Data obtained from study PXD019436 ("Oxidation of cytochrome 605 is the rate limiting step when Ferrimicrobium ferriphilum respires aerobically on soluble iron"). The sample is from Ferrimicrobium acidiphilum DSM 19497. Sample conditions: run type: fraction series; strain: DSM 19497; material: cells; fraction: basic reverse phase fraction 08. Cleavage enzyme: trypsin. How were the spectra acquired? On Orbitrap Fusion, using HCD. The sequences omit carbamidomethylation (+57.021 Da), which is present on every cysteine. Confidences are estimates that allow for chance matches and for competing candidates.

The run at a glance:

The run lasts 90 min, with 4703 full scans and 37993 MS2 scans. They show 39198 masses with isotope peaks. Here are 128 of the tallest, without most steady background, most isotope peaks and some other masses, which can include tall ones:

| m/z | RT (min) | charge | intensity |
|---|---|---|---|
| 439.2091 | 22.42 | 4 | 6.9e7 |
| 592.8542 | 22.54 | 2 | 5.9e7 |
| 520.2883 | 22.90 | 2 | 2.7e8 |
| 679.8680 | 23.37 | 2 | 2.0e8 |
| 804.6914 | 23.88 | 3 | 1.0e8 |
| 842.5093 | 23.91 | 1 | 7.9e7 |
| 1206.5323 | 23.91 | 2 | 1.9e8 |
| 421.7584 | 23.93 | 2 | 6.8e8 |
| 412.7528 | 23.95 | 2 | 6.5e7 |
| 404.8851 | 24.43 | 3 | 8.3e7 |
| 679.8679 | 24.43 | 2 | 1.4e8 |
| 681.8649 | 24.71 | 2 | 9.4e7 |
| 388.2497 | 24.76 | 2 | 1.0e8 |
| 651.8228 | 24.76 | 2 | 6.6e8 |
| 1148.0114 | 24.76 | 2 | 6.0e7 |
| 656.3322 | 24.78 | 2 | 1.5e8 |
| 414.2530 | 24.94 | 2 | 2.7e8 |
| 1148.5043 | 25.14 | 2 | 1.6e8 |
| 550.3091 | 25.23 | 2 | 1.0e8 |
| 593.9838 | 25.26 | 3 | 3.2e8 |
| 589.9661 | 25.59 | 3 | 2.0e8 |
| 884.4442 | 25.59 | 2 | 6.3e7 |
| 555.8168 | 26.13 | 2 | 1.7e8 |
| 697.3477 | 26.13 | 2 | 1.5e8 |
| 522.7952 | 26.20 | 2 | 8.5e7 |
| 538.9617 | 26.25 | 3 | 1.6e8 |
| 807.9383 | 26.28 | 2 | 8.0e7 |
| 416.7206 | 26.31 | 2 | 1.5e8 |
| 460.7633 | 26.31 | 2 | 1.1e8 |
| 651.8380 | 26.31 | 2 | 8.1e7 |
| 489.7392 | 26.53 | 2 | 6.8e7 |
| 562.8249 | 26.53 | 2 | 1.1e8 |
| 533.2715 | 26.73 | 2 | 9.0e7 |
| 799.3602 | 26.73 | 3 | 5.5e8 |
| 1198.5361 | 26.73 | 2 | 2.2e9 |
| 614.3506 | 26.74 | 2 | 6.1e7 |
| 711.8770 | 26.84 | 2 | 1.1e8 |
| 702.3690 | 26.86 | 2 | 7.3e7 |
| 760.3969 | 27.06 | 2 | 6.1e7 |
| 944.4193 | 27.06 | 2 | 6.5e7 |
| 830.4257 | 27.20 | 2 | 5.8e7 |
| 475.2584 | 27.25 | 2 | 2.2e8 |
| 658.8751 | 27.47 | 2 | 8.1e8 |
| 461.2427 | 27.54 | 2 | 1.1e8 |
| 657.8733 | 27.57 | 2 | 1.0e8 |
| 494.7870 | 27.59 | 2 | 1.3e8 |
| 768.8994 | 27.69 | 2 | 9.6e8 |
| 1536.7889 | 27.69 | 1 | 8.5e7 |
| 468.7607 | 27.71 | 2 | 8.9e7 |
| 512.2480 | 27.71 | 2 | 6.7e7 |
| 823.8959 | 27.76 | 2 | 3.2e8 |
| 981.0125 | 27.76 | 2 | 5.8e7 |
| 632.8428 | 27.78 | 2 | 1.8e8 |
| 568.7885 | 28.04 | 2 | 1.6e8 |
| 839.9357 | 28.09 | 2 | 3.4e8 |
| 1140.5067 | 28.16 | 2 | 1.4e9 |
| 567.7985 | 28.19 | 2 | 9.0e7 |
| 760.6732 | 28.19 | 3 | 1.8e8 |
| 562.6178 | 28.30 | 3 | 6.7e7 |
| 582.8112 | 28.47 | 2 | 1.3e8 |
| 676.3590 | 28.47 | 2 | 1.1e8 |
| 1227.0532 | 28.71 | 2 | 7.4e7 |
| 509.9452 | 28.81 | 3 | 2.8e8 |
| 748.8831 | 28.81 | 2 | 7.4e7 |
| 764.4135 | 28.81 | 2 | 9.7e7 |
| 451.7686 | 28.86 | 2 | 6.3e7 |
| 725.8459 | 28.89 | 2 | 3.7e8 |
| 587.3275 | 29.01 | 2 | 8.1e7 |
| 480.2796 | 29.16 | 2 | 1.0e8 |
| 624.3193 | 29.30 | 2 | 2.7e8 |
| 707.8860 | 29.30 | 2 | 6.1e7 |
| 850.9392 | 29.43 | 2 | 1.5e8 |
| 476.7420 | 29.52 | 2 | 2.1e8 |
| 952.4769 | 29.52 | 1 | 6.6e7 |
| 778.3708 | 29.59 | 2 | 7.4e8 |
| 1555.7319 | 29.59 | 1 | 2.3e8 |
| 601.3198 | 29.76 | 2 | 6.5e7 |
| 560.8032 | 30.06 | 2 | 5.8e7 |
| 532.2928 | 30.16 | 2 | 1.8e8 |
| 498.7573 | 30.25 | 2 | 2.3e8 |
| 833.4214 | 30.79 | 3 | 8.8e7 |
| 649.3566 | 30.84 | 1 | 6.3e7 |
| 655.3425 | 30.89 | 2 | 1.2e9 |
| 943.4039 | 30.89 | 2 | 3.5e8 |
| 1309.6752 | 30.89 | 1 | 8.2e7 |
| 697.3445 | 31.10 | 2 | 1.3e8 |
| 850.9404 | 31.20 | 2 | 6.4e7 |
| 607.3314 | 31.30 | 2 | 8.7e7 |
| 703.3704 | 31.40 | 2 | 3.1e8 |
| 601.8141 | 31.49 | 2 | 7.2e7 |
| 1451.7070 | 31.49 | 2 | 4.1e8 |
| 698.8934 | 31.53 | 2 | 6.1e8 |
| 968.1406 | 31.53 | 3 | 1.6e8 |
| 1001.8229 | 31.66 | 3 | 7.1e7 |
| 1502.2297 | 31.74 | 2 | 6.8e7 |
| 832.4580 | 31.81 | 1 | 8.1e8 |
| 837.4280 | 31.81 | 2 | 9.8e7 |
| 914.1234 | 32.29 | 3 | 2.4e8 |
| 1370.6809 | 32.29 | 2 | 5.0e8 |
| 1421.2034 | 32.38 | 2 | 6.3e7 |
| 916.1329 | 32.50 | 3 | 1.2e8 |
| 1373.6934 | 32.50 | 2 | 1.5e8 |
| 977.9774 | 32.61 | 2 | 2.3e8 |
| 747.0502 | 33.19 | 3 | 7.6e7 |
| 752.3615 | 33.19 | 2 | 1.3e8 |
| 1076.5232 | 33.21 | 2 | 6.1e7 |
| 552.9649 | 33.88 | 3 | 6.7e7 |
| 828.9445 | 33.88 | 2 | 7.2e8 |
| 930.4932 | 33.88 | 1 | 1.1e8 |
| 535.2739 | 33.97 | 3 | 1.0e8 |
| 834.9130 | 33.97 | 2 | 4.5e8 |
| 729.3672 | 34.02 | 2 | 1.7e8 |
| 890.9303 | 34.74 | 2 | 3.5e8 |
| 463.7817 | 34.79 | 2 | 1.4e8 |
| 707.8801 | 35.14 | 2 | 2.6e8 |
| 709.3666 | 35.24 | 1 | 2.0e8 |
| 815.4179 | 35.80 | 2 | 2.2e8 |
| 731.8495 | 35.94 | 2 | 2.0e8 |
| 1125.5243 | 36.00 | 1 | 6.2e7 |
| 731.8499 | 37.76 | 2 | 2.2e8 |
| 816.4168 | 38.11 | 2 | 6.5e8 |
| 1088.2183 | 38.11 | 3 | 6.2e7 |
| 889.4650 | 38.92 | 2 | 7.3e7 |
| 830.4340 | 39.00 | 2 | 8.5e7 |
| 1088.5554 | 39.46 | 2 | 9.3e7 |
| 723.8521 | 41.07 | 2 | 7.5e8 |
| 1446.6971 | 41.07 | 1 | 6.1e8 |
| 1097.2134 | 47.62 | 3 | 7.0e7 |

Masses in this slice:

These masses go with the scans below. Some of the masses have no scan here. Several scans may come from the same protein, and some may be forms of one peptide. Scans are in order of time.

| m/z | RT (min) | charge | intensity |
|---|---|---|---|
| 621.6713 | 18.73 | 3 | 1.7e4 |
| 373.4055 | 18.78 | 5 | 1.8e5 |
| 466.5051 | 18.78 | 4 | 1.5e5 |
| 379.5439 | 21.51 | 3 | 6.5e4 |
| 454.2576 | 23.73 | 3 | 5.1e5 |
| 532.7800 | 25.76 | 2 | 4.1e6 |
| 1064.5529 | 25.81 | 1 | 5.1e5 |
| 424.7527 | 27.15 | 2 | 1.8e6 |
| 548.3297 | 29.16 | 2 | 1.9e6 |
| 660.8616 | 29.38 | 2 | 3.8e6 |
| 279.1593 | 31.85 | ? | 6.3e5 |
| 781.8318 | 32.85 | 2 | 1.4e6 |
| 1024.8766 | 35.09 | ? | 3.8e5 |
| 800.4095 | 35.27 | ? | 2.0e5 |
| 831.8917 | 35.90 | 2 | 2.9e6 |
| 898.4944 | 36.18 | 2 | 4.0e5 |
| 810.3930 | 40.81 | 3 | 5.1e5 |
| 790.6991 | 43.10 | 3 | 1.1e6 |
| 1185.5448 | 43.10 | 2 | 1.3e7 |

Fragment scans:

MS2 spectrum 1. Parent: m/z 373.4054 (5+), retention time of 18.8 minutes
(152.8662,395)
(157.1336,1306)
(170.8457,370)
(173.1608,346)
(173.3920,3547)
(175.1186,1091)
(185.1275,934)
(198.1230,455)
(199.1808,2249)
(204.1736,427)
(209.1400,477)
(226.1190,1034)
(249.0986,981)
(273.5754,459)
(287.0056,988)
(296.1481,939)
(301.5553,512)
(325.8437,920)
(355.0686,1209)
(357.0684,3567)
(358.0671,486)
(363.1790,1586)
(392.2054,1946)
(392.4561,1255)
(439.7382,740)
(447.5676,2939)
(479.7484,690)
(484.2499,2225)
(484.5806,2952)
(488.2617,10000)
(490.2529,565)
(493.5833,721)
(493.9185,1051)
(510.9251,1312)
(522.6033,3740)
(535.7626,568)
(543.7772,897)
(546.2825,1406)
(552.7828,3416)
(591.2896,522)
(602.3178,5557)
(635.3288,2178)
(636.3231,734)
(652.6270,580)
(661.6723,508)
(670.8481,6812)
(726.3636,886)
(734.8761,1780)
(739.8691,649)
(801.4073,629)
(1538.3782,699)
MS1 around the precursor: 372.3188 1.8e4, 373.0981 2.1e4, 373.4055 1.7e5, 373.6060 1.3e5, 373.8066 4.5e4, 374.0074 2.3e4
Possible peptides:
1. LLAPQHVEPSRPPHER (99%)
Fragment annotation: 488.2617 -> y8 2+; 670.8481 -> y11 2+; 602.3178 -> y10 2+; 522.6033 -> y13 3+; 552.7828 -> y9 2+; 447.5676 -> y11 3+; 199.1808 -> a2; 635.3288 -> y5; 734.8761 -> y12 2+; 363.1790 -> int. PQH; 546.2825 -> y14 3+; 157.1336 -> int. LA-CO; 175.1186 -> y1; 226.1190 -> int. PQ; 185.1275 -> int. LA; 325.8437 -> y8 3+; 543.7772 -> y9-H2O 2+; 726.3636 -> y12-NH3 2+; 439.7382 -> y7 2+; 479.7484 -> y8-NH3 2+; 490.2529 -> y12 3+; 591.2896 -> int. PQHVE; 198.1230 -> int. PQ-CO

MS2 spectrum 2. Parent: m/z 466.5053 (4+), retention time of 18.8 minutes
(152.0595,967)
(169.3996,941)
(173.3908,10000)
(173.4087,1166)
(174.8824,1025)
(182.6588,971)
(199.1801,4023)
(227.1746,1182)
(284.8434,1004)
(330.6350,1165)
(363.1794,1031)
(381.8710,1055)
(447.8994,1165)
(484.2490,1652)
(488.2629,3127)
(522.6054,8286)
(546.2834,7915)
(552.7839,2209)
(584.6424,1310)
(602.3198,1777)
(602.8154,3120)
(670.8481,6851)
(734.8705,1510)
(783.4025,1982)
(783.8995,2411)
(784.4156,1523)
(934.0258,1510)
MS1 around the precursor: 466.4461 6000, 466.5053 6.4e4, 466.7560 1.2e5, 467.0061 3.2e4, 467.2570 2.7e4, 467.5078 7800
The same neutral mass as scan 1, at another charge and at about the same time. Shared peaks include that scan's y8 2+, y9 2+, y10 2+, y11 2+, y12 2+, y13 3+ and y14 3+.
Possible peptides:
1. LLAPQHVEPSRPPHER (90%)
Fragment annotation: 522.6054 -> y13 3+; 546.2834 -> y14 3+; 670.8481 -> y11 2+; 199.1801 -> a2; 488.2629 -> y8 2+; 783.8995 -> y13 2+ iso1; 552.7839 -> y9 2+; 783.4025 -> y13 2+; 602.3198 -> y10 2+; 734.8705 -> y12 2+; 227.1746 -> b2; 363.1794 -> int. PQH

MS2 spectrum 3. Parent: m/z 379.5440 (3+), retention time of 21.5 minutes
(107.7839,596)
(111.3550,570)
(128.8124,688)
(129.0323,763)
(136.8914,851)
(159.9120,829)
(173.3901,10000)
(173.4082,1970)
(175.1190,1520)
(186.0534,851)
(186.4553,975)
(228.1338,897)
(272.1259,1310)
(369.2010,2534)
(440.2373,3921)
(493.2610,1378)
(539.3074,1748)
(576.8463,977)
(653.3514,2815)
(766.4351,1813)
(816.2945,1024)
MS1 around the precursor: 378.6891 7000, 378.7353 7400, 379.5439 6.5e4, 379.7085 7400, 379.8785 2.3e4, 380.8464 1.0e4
Possible peptides:
1. VDGVINVAGHR (99%)
Fragment annotation: 440.2373 -> y4; 653.3514 -> y6; 369.2010 -> y3; 766.4351 -> y7; 539.3074 -> y5; 175.1190 -> y1; 272.1259 -> b3; 228.1338 -> int. IN

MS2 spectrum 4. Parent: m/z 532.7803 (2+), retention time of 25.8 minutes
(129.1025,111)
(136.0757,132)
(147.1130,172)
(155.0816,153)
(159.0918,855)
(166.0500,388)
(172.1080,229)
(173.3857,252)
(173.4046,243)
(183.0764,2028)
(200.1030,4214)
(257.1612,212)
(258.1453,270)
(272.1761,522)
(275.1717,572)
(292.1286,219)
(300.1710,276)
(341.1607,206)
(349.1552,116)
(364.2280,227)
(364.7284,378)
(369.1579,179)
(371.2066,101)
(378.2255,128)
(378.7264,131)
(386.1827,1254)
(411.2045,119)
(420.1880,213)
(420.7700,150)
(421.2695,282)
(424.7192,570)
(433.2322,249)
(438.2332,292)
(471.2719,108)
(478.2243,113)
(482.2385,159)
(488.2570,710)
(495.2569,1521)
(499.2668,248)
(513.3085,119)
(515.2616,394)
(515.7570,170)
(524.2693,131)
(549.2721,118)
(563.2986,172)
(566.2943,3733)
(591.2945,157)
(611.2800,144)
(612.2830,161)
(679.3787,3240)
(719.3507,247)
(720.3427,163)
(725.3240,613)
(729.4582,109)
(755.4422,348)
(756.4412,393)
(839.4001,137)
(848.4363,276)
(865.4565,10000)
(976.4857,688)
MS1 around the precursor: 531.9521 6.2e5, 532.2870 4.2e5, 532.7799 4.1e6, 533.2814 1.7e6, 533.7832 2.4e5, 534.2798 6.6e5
Possible peptides:
1. AQWIAGYQK (99%)
Fragment annotation: 865.4565 -> y7; 200.1030 -> b2; 566.2943 -> y5; 679.3787 -> y6; 183.0764 -> b2-NH3; 495.2569 -> y4; 386.1827 -> b3; 159.0918 -> immonium W; 976.4857 -> y8-NH3; 275.1717 -> y2; 424.7192 -> y7-NH3 2+; 272.1761 -> int. WI-CO; 438.2332 -> y3; 300.1710 -> int. WI; 848.4363 -> y7-NH3; 258.1453 -> y2-NH3; 433.2322 -> y7 2+; 499.2668 -> b4; 172.1080 -> a2; 292.1286 -> int. YQ; 420.1880 -> int. AGYQ; 257.1612 -> y2-H2O; 369.1579 -> b3-NH3; 147.1130 -> y1; 482.2385 -> b4-NH3; 136.0757 -> immonium Y; 524.2693 -> precursor-NH3 2+; 549.2721 -> y5-NH3; 129.1025 -> y1-H2O; 471.2719 -> a4; 371.2066 -> int. WIA

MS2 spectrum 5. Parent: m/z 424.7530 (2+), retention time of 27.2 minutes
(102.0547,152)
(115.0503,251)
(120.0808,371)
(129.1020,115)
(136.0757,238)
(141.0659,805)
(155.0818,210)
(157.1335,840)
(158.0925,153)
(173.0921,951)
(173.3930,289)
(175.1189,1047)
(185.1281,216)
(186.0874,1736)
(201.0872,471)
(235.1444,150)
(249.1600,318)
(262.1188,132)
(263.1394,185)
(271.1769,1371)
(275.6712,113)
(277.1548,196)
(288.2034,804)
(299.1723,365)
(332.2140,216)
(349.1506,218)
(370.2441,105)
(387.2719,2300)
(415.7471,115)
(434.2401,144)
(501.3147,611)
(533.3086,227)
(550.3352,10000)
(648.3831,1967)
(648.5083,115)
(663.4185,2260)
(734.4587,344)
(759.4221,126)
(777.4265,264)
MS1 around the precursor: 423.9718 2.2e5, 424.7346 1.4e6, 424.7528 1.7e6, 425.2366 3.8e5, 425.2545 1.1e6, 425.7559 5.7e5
Possible peptides:
1. GGAIYVLR (99%)
Fragment annotation: 550.3352 -> y4; 387.2719 -> y3; 663.4185 -> y5; 186.0874 -> b3; 271.1769 -> y2-NH3; 175.1189 -> y1; 157.1335 -> int. AI-CO; 288.2034 -> y2; 299.1723 -> b4; 734.4587 -> y6; 249.1600 -> int. IY-CO; 115.0503 -> b2; 136.0757 -> immonium Y; 533.3086 -> y4-NH3; 332.2140 -> y5 2+; 185.1281 -> int. AI; 277.1548 -> int. IY; 263.1394 -> int. YV; 158.0925 -> a3; 235.1444 -> int. YV-CO; 415.7471 -> precursor-H2O 2+; 275.6712 -> y4 2+; 370.2441 -> y3-NH3

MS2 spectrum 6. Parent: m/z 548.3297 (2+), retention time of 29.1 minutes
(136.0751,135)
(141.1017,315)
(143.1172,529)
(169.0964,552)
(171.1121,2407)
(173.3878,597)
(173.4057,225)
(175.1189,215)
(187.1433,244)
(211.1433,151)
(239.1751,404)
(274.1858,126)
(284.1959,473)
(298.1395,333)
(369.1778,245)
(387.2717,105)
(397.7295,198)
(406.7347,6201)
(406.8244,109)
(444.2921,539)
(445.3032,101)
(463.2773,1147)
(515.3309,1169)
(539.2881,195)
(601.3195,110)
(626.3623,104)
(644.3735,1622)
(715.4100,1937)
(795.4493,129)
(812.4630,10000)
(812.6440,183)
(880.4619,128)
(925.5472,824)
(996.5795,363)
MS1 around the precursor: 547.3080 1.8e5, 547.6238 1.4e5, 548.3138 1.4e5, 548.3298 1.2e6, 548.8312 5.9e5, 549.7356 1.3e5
Possible peptides:
1. VALPAEAGIVR (99%)
Fragment annotation: 812.4630 -> y8; 406.7347 -> y8 2+; 171.1121 -> b2; 715.4100 -> y7; 644.3735 -> y6; 515.3309 -> y5; 463.2773 -> y9 2+; 925.5472 -> y9; 169.0964 -> int. PA; 444.2921 -> y4; 143.1172 -> a2; 284.1959 -> b3; 996.5795 -> y10; 298.1395 -> int. PAE; 141.1017 -> int. PA-CO; 369.1778 -> int. PAEA; 175.1189 -> y1; 397.7295 -> y8-H2O 2+; 211.1433 -> int. LP; 274.1858 -> y2; 387.2717 -> y3; 626.3623 -> y6-H2O

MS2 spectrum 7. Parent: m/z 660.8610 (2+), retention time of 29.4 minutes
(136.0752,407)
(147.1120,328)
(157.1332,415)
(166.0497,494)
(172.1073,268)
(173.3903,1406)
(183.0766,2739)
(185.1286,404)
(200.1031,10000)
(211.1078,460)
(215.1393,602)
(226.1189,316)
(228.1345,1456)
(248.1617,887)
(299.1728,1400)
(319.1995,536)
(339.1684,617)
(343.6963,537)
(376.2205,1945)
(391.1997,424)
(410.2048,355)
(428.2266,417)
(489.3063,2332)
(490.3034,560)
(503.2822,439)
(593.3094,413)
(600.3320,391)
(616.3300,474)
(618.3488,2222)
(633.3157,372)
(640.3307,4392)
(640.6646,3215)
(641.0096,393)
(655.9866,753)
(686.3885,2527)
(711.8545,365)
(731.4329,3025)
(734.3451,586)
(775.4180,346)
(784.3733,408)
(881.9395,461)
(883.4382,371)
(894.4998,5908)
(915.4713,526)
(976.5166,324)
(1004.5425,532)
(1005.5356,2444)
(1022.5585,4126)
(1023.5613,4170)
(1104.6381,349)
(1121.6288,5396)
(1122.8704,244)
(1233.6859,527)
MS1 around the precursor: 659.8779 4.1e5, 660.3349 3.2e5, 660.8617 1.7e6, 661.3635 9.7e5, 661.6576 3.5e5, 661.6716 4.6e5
Possible peptides:
1. AQVQYLELGATK (99%)
Fragment annotation: 200.1031 -> b2; 894.4998 -> y8; 1121.6288 -> y10; 1023.5613 -> y9 iso1; 1022.5585 -> y9; 731.4329 -> y7; 183.0766 -> b2-NH3; 1005.5356 -> y9-NH3; 489.3063 -> y5; 618.3488 -> y6; 376.2205 -> y4; 228.1345 -> int. QV; 299.1728 -> b3; 248.1617 -> y2; 319.1995 -> y3; 1004.5425 -> y9-H2O; 391.1997 -> int. VQY; 136.0752 -> immonium Y; 600.3320 -> y6-H2O; 410.2048 -> b4-NH3; 147.1120 -> y1; 172.1073 -> a2

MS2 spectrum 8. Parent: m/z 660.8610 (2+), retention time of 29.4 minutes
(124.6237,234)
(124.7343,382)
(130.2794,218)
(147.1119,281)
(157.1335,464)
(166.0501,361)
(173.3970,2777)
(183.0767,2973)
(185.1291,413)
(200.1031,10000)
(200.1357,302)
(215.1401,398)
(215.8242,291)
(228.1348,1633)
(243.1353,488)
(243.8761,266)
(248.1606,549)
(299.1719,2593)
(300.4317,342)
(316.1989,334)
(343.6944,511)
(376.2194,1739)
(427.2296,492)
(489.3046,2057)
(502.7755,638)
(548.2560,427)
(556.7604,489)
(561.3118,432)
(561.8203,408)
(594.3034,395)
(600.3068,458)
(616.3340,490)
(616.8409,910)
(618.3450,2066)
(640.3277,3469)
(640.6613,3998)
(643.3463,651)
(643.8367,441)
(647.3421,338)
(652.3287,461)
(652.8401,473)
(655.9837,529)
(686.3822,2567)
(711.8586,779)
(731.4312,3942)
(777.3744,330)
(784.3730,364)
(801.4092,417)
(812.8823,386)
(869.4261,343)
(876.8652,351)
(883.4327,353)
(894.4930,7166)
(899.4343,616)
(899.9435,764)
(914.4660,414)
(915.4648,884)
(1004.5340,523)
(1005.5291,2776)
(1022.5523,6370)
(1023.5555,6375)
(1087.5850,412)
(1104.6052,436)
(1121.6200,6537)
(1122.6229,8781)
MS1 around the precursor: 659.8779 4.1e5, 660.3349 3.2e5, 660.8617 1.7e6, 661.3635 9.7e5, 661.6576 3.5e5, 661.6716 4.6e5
Same precursor as scan 7 and at about the same time. The peaks in common include that scan's y2, y4, y5, y6, y7, y8, y9 and y10.
Possible peptides:
1. AQVQYLELGATK (99%)
Fragment annotation: 200.1031 -> b2; 1122.6229 -> y10 iso1; 894.4930 -> y8; 1121.6200 -> y10; 1023.5555 -> y9 iso1; 1022.5523 -> y9; 731.4312 -> y7; 183.0767 -> b2-NH3; 1005.5291 -> y9-NH3; 299.1719 -> b3; 618.3450 -> y6; 489.3046 -> y5; 376.2194 -> y4; 228.1348 -> int. QV; 502.7755 -> y9-H2O 2+; 248.1606 -> y2; 1004.5340 -> y9-H2O; 427.2296 -> b4; 616.3340 -> y11-H2O 2+; 243.1353 -> int. LE; 561.3118 -> y10 2+; 215.1401 -> int. LE-CO; 147.1119 -> y1

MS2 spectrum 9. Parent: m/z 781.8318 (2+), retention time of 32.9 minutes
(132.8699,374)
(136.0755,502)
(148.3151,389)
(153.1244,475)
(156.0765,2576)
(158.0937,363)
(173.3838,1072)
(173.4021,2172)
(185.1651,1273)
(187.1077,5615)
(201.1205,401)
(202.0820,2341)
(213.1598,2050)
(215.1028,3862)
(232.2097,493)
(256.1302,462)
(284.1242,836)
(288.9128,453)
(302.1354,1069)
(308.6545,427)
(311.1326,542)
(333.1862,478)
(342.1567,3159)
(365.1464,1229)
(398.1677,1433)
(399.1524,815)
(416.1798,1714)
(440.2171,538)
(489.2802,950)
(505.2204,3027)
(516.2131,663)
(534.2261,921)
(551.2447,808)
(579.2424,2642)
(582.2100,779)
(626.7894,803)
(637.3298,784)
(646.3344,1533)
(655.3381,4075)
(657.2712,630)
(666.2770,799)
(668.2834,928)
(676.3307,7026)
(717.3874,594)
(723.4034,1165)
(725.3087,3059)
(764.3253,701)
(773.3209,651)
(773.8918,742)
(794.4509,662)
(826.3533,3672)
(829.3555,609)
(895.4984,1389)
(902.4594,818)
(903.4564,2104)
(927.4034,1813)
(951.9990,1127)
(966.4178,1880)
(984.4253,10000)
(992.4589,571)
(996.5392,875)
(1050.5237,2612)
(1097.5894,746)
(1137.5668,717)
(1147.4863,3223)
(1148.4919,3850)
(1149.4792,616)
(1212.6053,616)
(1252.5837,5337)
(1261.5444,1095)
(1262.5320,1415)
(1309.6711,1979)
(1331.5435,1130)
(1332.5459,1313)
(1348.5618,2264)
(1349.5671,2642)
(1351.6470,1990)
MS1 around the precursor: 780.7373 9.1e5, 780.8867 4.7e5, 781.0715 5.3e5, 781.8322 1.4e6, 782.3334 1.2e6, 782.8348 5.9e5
Possible peptides:
1. DVSNYGTTGYYWH (99%)
Fragment annotation: 984.4253 -> y8; 187.1077 -> a2; 215.1028 -> b2; 1148.4919 -> y9 iso1; 826.3533 -> y6; 1147.4863 -> y9; 342.1567 -> y2; 725.3087 -> y5; 505.2204 -> y3; 579.2424 -> b5; 1349.5671 -> y11 iso1; 156.0765 -> y1; 202.0820 -> int. SN; 1348.5618 -> y11; 966.4178 -> y8-H2O; 927.4034 -> y7; 416.1798 -> b4; 398.1677 -> b4-H2O; 1332.5459 -> y11-NH3 iso1; 365.1464 -> int. SNY; 1331.5435 -> y11-NH3; 302.1354 -> b3; 668.2834 -> y4; 284.1242 -> b3-H2O; 399.1524 -> b4-NH3; 551.2447 -> a5; 666.2770 -> y11-NH3 2+; 773.3209 -> precursor-NH3 2+; 136.0755 -> immonium Y

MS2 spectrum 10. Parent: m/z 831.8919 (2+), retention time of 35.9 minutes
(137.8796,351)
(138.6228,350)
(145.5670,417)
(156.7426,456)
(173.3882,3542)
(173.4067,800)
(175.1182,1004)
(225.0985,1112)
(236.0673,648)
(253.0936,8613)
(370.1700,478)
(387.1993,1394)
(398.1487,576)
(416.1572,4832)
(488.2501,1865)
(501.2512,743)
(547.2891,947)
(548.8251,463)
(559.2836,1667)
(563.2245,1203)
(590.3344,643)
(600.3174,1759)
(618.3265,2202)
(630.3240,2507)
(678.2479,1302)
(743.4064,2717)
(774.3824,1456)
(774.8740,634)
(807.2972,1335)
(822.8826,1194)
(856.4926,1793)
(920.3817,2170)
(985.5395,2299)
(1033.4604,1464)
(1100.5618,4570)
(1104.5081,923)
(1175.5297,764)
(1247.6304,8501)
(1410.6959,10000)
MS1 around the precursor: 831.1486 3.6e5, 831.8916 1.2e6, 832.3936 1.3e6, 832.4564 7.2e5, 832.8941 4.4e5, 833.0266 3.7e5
Possible peptides:
1. DHYFDELLAATPDR (99%)
Fragment annotation: 1410.6959 -> y12; 253.0936 -> b2; 1247.6304 -> y11; 416.1572 -> b3; 1100.5618 -> y10; 743.4064 -> y7; 630.3240 -> y6; 985.5395 -> y9; 920.3817 -> b7; 488.2501 -> y4; 856.4926 -> y8; 559.2836 -> y5; 1033.4604 -> b8; 774.3824 -> y13 2+; 387.1993 -> y3; 807.2972 -> b6; 678.2479 -> b5; 563.2245 -> b4; 822.8826 -> precursor-H2O 2+; 225.0985 -> a2; 175.1182 -> y1; 1104.5081 -> b9; 1175.5297 -> b10; 398.1487 -> b3-H2O; 370.1700 -> y3-NH3

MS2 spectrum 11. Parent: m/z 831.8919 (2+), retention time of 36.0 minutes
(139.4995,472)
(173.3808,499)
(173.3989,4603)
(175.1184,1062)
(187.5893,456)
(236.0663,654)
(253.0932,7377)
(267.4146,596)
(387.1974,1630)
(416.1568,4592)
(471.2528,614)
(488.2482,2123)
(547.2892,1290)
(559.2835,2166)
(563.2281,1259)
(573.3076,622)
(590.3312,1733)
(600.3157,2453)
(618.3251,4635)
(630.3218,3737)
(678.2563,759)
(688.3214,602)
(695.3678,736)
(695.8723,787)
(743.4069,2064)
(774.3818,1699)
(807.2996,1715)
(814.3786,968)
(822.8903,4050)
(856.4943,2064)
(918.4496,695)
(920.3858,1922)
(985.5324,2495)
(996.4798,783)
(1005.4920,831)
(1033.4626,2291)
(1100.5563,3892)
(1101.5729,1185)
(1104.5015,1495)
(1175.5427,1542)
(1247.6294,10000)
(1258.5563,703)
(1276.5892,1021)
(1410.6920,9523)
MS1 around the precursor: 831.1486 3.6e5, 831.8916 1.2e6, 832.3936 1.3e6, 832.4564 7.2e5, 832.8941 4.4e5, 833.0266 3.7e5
Same precursor as scan 10 and at about the same time. The peaks in common include scan 10's y6, y7, y8, y9, y10, y11, y12 and y13 2+.
Possible peptides:
1. DHYFDELLAATPDR (99%)
Fragment annotation: 1247.6294 -> y11; 1410.6920 -> y12; 253.0932 -> b2; 416.1568 -> b3; 822.8903 -> precursor-H2O 2+; 1100.5563 -> y10; 630.3218 -> y6; 985.5324 -> y9; 1033.4626 -> b8; 559.2835 -> y5; 488.2482 -> y4; 743.4069 -> y7; 856.4943 -> y8; 920.3858 -> b7; 807.2996 -> b6; 774.3818 -> y13 2+; 387.1974 -> y3; 1175.5427 -> b10; 1104.5015 -> b9; 563.2281 -> b4; 175.1184 -> y1; 1276.5892 -> b11; 678.2563 -> b5

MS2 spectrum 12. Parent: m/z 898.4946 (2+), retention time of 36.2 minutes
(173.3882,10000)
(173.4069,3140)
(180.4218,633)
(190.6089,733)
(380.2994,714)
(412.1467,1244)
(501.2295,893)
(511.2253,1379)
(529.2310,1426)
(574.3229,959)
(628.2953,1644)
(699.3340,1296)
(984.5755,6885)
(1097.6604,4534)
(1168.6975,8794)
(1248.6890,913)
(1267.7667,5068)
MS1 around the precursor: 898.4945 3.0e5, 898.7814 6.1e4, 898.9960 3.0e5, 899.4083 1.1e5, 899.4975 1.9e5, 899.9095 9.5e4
Possible peptides:
1. AAN[Deamidated]GDVVAISPIIAGEAVK (85%)
Fragment annotation: 1168.6975 -> y12; 984.5755 -> y10; 1267.7667 -> y13; 1097.6604 -> y11; 628.2953 -> b7; 529.2310 -> b6; 699.3340 -> b8; 412.1467 -> b5-H2O; 574.3229 -> y6; 501.2295 -> a6

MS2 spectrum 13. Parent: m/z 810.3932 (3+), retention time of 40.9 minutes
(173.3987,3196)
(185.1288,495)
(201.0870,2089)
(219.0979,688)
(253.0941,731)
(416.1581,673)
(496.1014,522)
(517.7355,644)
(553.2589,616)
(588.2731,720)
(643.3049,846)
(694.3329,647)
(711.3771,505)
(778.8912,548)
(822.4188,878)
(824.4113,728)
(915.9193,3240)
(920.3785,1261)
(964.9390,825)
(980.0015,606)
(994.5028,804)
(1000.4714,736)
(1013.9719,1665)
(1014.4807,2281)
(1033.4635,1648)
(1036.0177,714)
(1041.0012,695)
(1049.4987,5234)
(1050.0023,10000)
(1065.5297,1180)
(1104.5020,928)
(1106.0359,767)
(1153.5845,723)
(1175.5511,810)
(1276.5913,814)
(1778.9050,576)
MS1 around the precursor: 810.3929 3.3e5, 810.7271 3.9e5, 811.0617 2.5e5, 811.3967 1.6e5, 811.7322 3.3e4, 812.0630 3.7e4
Compared with scan 10, the neutral mass is about 766.39 Da heavier. Recurring here: scan 10's b2, b3, b7, b8 and b9. Moved by the same mass: scan 10's y3 to 1153.5845 (y11 here).
Possible peptides:
1. DHYFDELLAATPDRADPVAIEA (99%)
Fragment annotation: 1050.0023 -> b19 2+ iso1; 1049.4987 -> b19 2+; 915.9193 -> b16 2+; 1014.4807 -> b18 2+ iso1; 201.0870 -> y2-H2O; 1013.9719 -> b18 2+; 1033.4635 -> b8; 920.3785 -> b7; 1104.5020 -> b9; 1276.5913 -> b11; 1106.0359 -> b20 2+; 253.0941 -> b2; 1153.5845 -> y11; 588.2731 -> b10 2+; 219.0979 -> y2; 416.1581 -> b3; 185.1288 -> int. LA

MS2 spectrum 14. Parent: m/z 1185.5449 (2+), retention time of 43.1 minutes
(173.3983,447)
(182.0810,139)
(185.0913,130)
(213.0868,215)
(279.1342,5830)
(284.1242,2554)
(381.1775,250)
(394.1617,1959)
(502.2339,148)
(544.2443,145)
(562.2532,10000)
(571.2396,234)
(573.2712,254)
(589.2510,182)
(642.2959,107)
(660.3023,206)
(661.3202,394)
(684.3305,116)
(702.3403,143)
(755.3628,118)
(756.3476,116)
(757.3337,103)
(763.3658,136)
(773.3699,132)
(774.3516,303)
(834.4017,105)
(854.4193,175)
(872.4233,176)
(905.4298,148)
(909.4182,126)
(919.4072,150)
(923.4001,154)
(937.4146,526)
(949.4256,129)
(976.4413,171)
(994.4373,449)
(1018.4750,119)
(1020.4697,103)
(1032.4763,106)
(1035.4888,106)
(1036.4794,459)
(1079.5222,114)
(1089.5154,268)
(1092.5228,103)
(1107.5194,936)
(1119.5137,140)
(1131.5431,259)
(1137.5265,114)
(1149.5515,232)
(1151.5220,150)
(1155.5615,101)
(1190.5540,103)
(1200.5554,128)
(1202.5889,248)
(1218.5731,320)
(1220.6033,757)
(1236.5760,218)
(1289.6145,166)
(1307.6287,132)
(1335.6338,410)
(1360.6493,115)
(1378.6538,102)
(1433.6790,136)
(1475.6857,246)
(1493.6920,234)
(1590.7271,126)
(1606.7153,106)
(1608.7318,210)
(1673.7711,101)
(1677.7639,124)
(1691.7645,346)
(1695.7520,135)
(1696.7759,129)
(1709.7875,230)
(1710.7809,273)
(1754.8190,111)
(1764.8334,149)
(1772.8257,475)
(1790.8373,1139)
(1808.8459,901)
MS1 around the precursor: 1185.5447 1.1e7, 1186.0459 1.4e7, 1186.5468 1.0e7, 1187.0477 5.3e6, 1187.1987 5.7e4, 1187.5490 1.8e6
Possible peptides:
1. AIMDAASGGYGLIDGTDTVPADPY (99%)
Fragment annotation: 562.2532 -> y5; 279.1342 -> y2; 284.1242 -> int. PAD; 394.1617 -> y3; 1790.8373 -> b19-H2O; 1107.5194 -> b12; 1808.8459 -> b19; 1220.6033 -> b13; 937.4146 -> b10; 994.4373 -> b11; 1335.6338 -> b14; 661.3202 -> y6; 1691.7645 -> b18-H2O; 774.3516 -> b9; 1710.7809 -> y17; 1089.5154 -> b12-H2O; 573.2712 -> b6; 381.1775 -> int. PADP; 1202.5889 -> b13-H2O; 1475.6857 -> b16-H2O; 1493.6920 -> b16; 1709.7875 -> b18; 213.0868 -> int. DP; 1608.7318 -> b17; 660.3023 -> b7; 919.4072 -> b10-H2O; 502.2339 -> b5; 544.2443 -> y5-H2O; 182.0810 -> y1; 1433.6790 -> y14; 1307.6287 -> a14; 185.0913 -> int. DP-CO; 909.4182 -> a10; 1590.7271 -> b17-H2O; 756.3476 -> b9-H2O; 1079.5222 -> a12; 642.2959 -> b7-H2O

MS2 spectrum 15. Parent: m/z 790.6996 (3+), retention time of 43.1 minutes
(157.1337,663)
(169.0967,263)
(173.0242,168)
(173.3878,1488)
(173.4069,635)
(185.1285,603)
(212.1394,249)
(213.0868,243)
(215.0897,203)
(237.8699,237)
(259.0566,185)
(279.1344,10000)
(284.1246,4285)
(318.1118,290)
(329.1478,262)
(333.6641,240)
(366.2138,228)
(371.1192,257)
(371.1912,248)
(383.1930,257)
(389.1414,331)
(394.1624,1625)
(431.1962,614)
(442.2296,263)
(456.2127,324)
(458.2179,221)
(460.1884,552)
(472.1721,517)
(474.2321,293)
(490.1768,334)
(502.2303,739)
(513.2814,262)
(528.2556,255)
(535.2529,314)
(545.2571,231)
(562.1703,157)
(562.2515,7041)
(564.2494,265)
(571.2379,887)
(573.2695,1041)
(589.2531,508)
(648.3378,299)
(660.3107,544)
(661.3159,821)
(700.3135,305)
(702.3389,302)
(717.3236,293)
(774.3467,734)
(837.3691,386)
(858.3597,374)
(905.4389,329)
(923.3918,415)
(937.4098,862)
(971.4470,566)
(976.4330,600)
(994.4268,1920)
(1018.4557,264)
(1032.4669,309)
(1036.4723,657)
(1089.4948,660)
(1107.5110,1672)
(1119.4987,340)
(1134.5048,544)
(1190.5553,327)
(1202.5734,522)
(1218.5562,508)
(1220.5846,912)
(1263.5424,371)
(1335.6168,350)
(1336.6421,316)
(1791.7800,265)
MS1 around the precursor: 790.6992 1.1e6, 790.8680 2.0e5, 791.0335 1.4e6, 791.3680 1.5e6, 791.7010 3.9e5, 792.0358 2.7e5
The same neutral mass as scan 14, at another charge and at about the same time. The peaks in common include that scan's b11, b12, b13, b14, y2, y3, y5 and y6.
Possible peptides:
1. AIMDAASGGYGLIDGTDTVPADPY (99%)
Fragment annotation: 279.1344 -> y2; 562.2515 -> y5; 284.1246 -> int. PAD; 994.4268 -> b11; 1107.5110 -> b12; 394.1624 -> y3; 573.2695 -> b6; 1220.5846 -> b13; 937.4098 -> b10; 661.3159 -> y6; 502.2303 -> b5; 774.3467 -> b9; 157.1337 -> a2; 1089.4948 -> b12-H2O; 431.1962 -> b4; 185.1285 -> b2; 976.4330 -> b11-H2O; 660.3107 -> b7; 1202.5734 -> b13-H2O; 1335.6168 -> b14; 717.3236 -> b8; 318.1118 -> int. MDA; 169.0967 -> int. PA; 383.1930 -> int. VPAD; 213.0868 -> int. DP

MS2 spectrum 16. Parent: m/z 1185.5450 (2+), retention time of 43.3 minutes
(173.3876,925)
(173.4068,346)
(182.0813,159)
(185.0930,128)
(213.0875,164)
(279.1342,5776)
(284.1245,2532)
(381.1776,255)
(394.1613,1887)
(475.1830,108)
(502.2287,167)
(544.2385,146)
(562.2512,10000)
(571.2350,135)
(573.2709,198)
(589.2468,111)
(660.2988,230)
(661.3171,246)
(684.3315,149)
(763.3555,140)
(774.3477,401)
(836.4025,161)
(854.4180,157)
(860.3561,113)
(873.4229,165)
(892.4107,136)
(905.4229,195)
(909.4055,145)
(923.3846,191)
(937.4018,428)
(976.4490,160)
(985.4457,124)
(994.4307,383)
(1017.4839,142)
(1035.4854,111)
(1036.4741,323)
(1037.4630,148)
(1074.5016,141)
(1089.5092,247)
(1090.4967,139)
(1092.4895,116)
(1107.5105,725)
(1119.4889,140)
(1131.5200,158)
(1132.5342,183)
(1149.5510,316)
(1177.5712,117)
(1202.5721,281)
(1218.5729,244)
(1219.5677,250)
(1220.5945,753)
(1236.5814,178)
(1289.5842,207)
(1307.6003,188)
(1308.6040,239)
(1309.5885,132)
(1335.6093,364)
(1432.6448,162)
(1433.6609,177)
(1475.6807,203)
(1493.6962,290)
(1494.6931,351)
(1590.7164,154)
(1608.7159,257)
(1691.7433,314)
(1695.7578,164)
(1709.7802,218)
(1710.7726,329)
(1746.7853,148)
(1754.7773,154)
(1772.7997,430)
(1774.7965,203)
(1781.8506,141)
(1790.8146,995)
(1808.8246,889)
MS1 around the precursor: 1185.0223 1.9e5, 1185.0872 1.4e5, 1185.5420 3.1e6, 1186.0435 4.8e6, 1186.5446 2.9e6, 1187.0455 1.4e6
Same precursor as scan 14 and at about the same time. The peaks in common include scan 14's b19, y1, y2, y3, y5, y6, y14 and y17.
Possible peptides:
1. AIMDAASGGYGLIDGTDTVPADPY (99%)
Fragment annotation: 562.2512 -> y5; 279.1342 -> y2; 284.1245 -> int. PAD; 394.1613 -> y3; 1790.8146 -> b19-H2O; 1808.8246 -> b19; 1220.5945 -> b13; 1107.5105 -> b12; 937.4018 -> b10; 774.3477 -> b9; 994.4307 -> b11; 1335.6093 -> b14; 1494.6931 -> b16 iso1; 1710.7726 -> y17; 1691.7433 -> b18-H2O; 1493.6962 -> b16; 1202.5721 -> b13-H2O; 1608.7159 -> b17; 381.1776 -> int. PADP; 1089.5092 -> b12-H2O; 661.3171 -> y6; 660.2988 -> b7; 1709.7802 -> b18; 1475.6807 -> b16-H2O; 573.2709 -> b6; 1433.6609 -> y14; 502.2287 -> b5; 213.0875 -> int. DP; 182.0813 -> y1; 1590.7164 -> b17-H2O; 544.2385 -> y5-H2O; 909.4055 -> a10; 185.0930 -> int. DP-CO

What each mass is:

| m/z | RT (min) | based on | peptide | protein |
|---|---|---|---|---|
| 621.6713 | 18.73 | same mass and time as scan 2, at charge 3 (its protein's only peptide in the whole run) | LLAPQHVEPSRPPHER | Putative periplasmic esterase (A0A0D8FWN2) (rests on one peptide) |
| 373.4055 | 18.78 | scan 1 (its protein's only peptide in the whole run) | LLAPQHVEPSRPPHER | Putative periplasmic esterase (A0A0D8FWN2) (rests on one peptide) |
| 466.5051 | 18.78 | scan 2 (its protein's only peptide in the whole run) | LLAPQHVEPSRPPHER | Putative periplasmic esterase (A0A0D8FWN2) (rests on one peptide) |
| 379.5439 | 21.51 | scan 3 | VDGVINVAGHR | acsA1 |
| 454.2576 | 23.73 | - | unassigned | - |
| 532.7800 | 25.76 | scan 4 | AQWIAGYQK | hbpA |
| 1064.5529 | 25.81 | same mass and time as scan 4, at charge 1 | AQWIAGYQK | hbpA |
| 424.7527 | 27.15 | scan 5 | GGAIYVLR | rplD |
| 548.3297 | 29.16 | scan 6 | VALPAEAGIVR | rplD |
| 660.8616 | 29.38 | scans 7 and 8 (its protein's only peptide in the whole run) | AQVQYLELGATK | cutL3 (rests on one peptide) |
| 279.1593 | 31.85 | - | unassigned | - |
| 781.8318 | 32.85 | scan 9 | DVSNYGTTGYYWH | hbpA |
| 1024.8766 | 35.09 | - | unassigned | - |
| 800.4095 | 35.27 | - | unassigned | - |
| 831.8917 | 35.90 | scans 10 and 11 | DHYFDELLAATPDR | acsA1 |
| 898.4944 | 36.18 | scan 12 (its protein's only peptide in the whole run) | AAN[Deamidated]GDVVAISPIIAGEAVK | cofD (rests on one peptide) |
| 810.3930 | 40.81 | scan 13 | DHYFDELLAATPDRADPVAIEA | acsA1 |
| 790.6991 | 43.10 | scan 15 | AIMDAASGGYGLIDGTDTVPADPY | hbpA |
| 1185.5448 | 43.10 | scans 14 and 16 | AIMDAASGGYGLIDGTDTVPADPY | hbpA |

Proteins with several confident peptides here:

- Scans 3, 10, 11 and 13: 3 peptides of acetate--CoA ligase (acsA1, A0A0D8FU52). These scans cover residues 245-266 and 528-538 of its 655 residues.
- Scans 4, 9, 14, 15 and 16: 3 peptides of Heme-binding protein A (hbpA, A0A0D8FTQ9). These scans cover residues 310-333, 423-435 and 456-464 of its 525 residues.
- Scans 5 and 6: 2 peptides of Large ribosomal subunit protein uL4 (rplD, A0A0D8FWT1). These scans cover residues 121-128 and 156-166 of its 213 residues.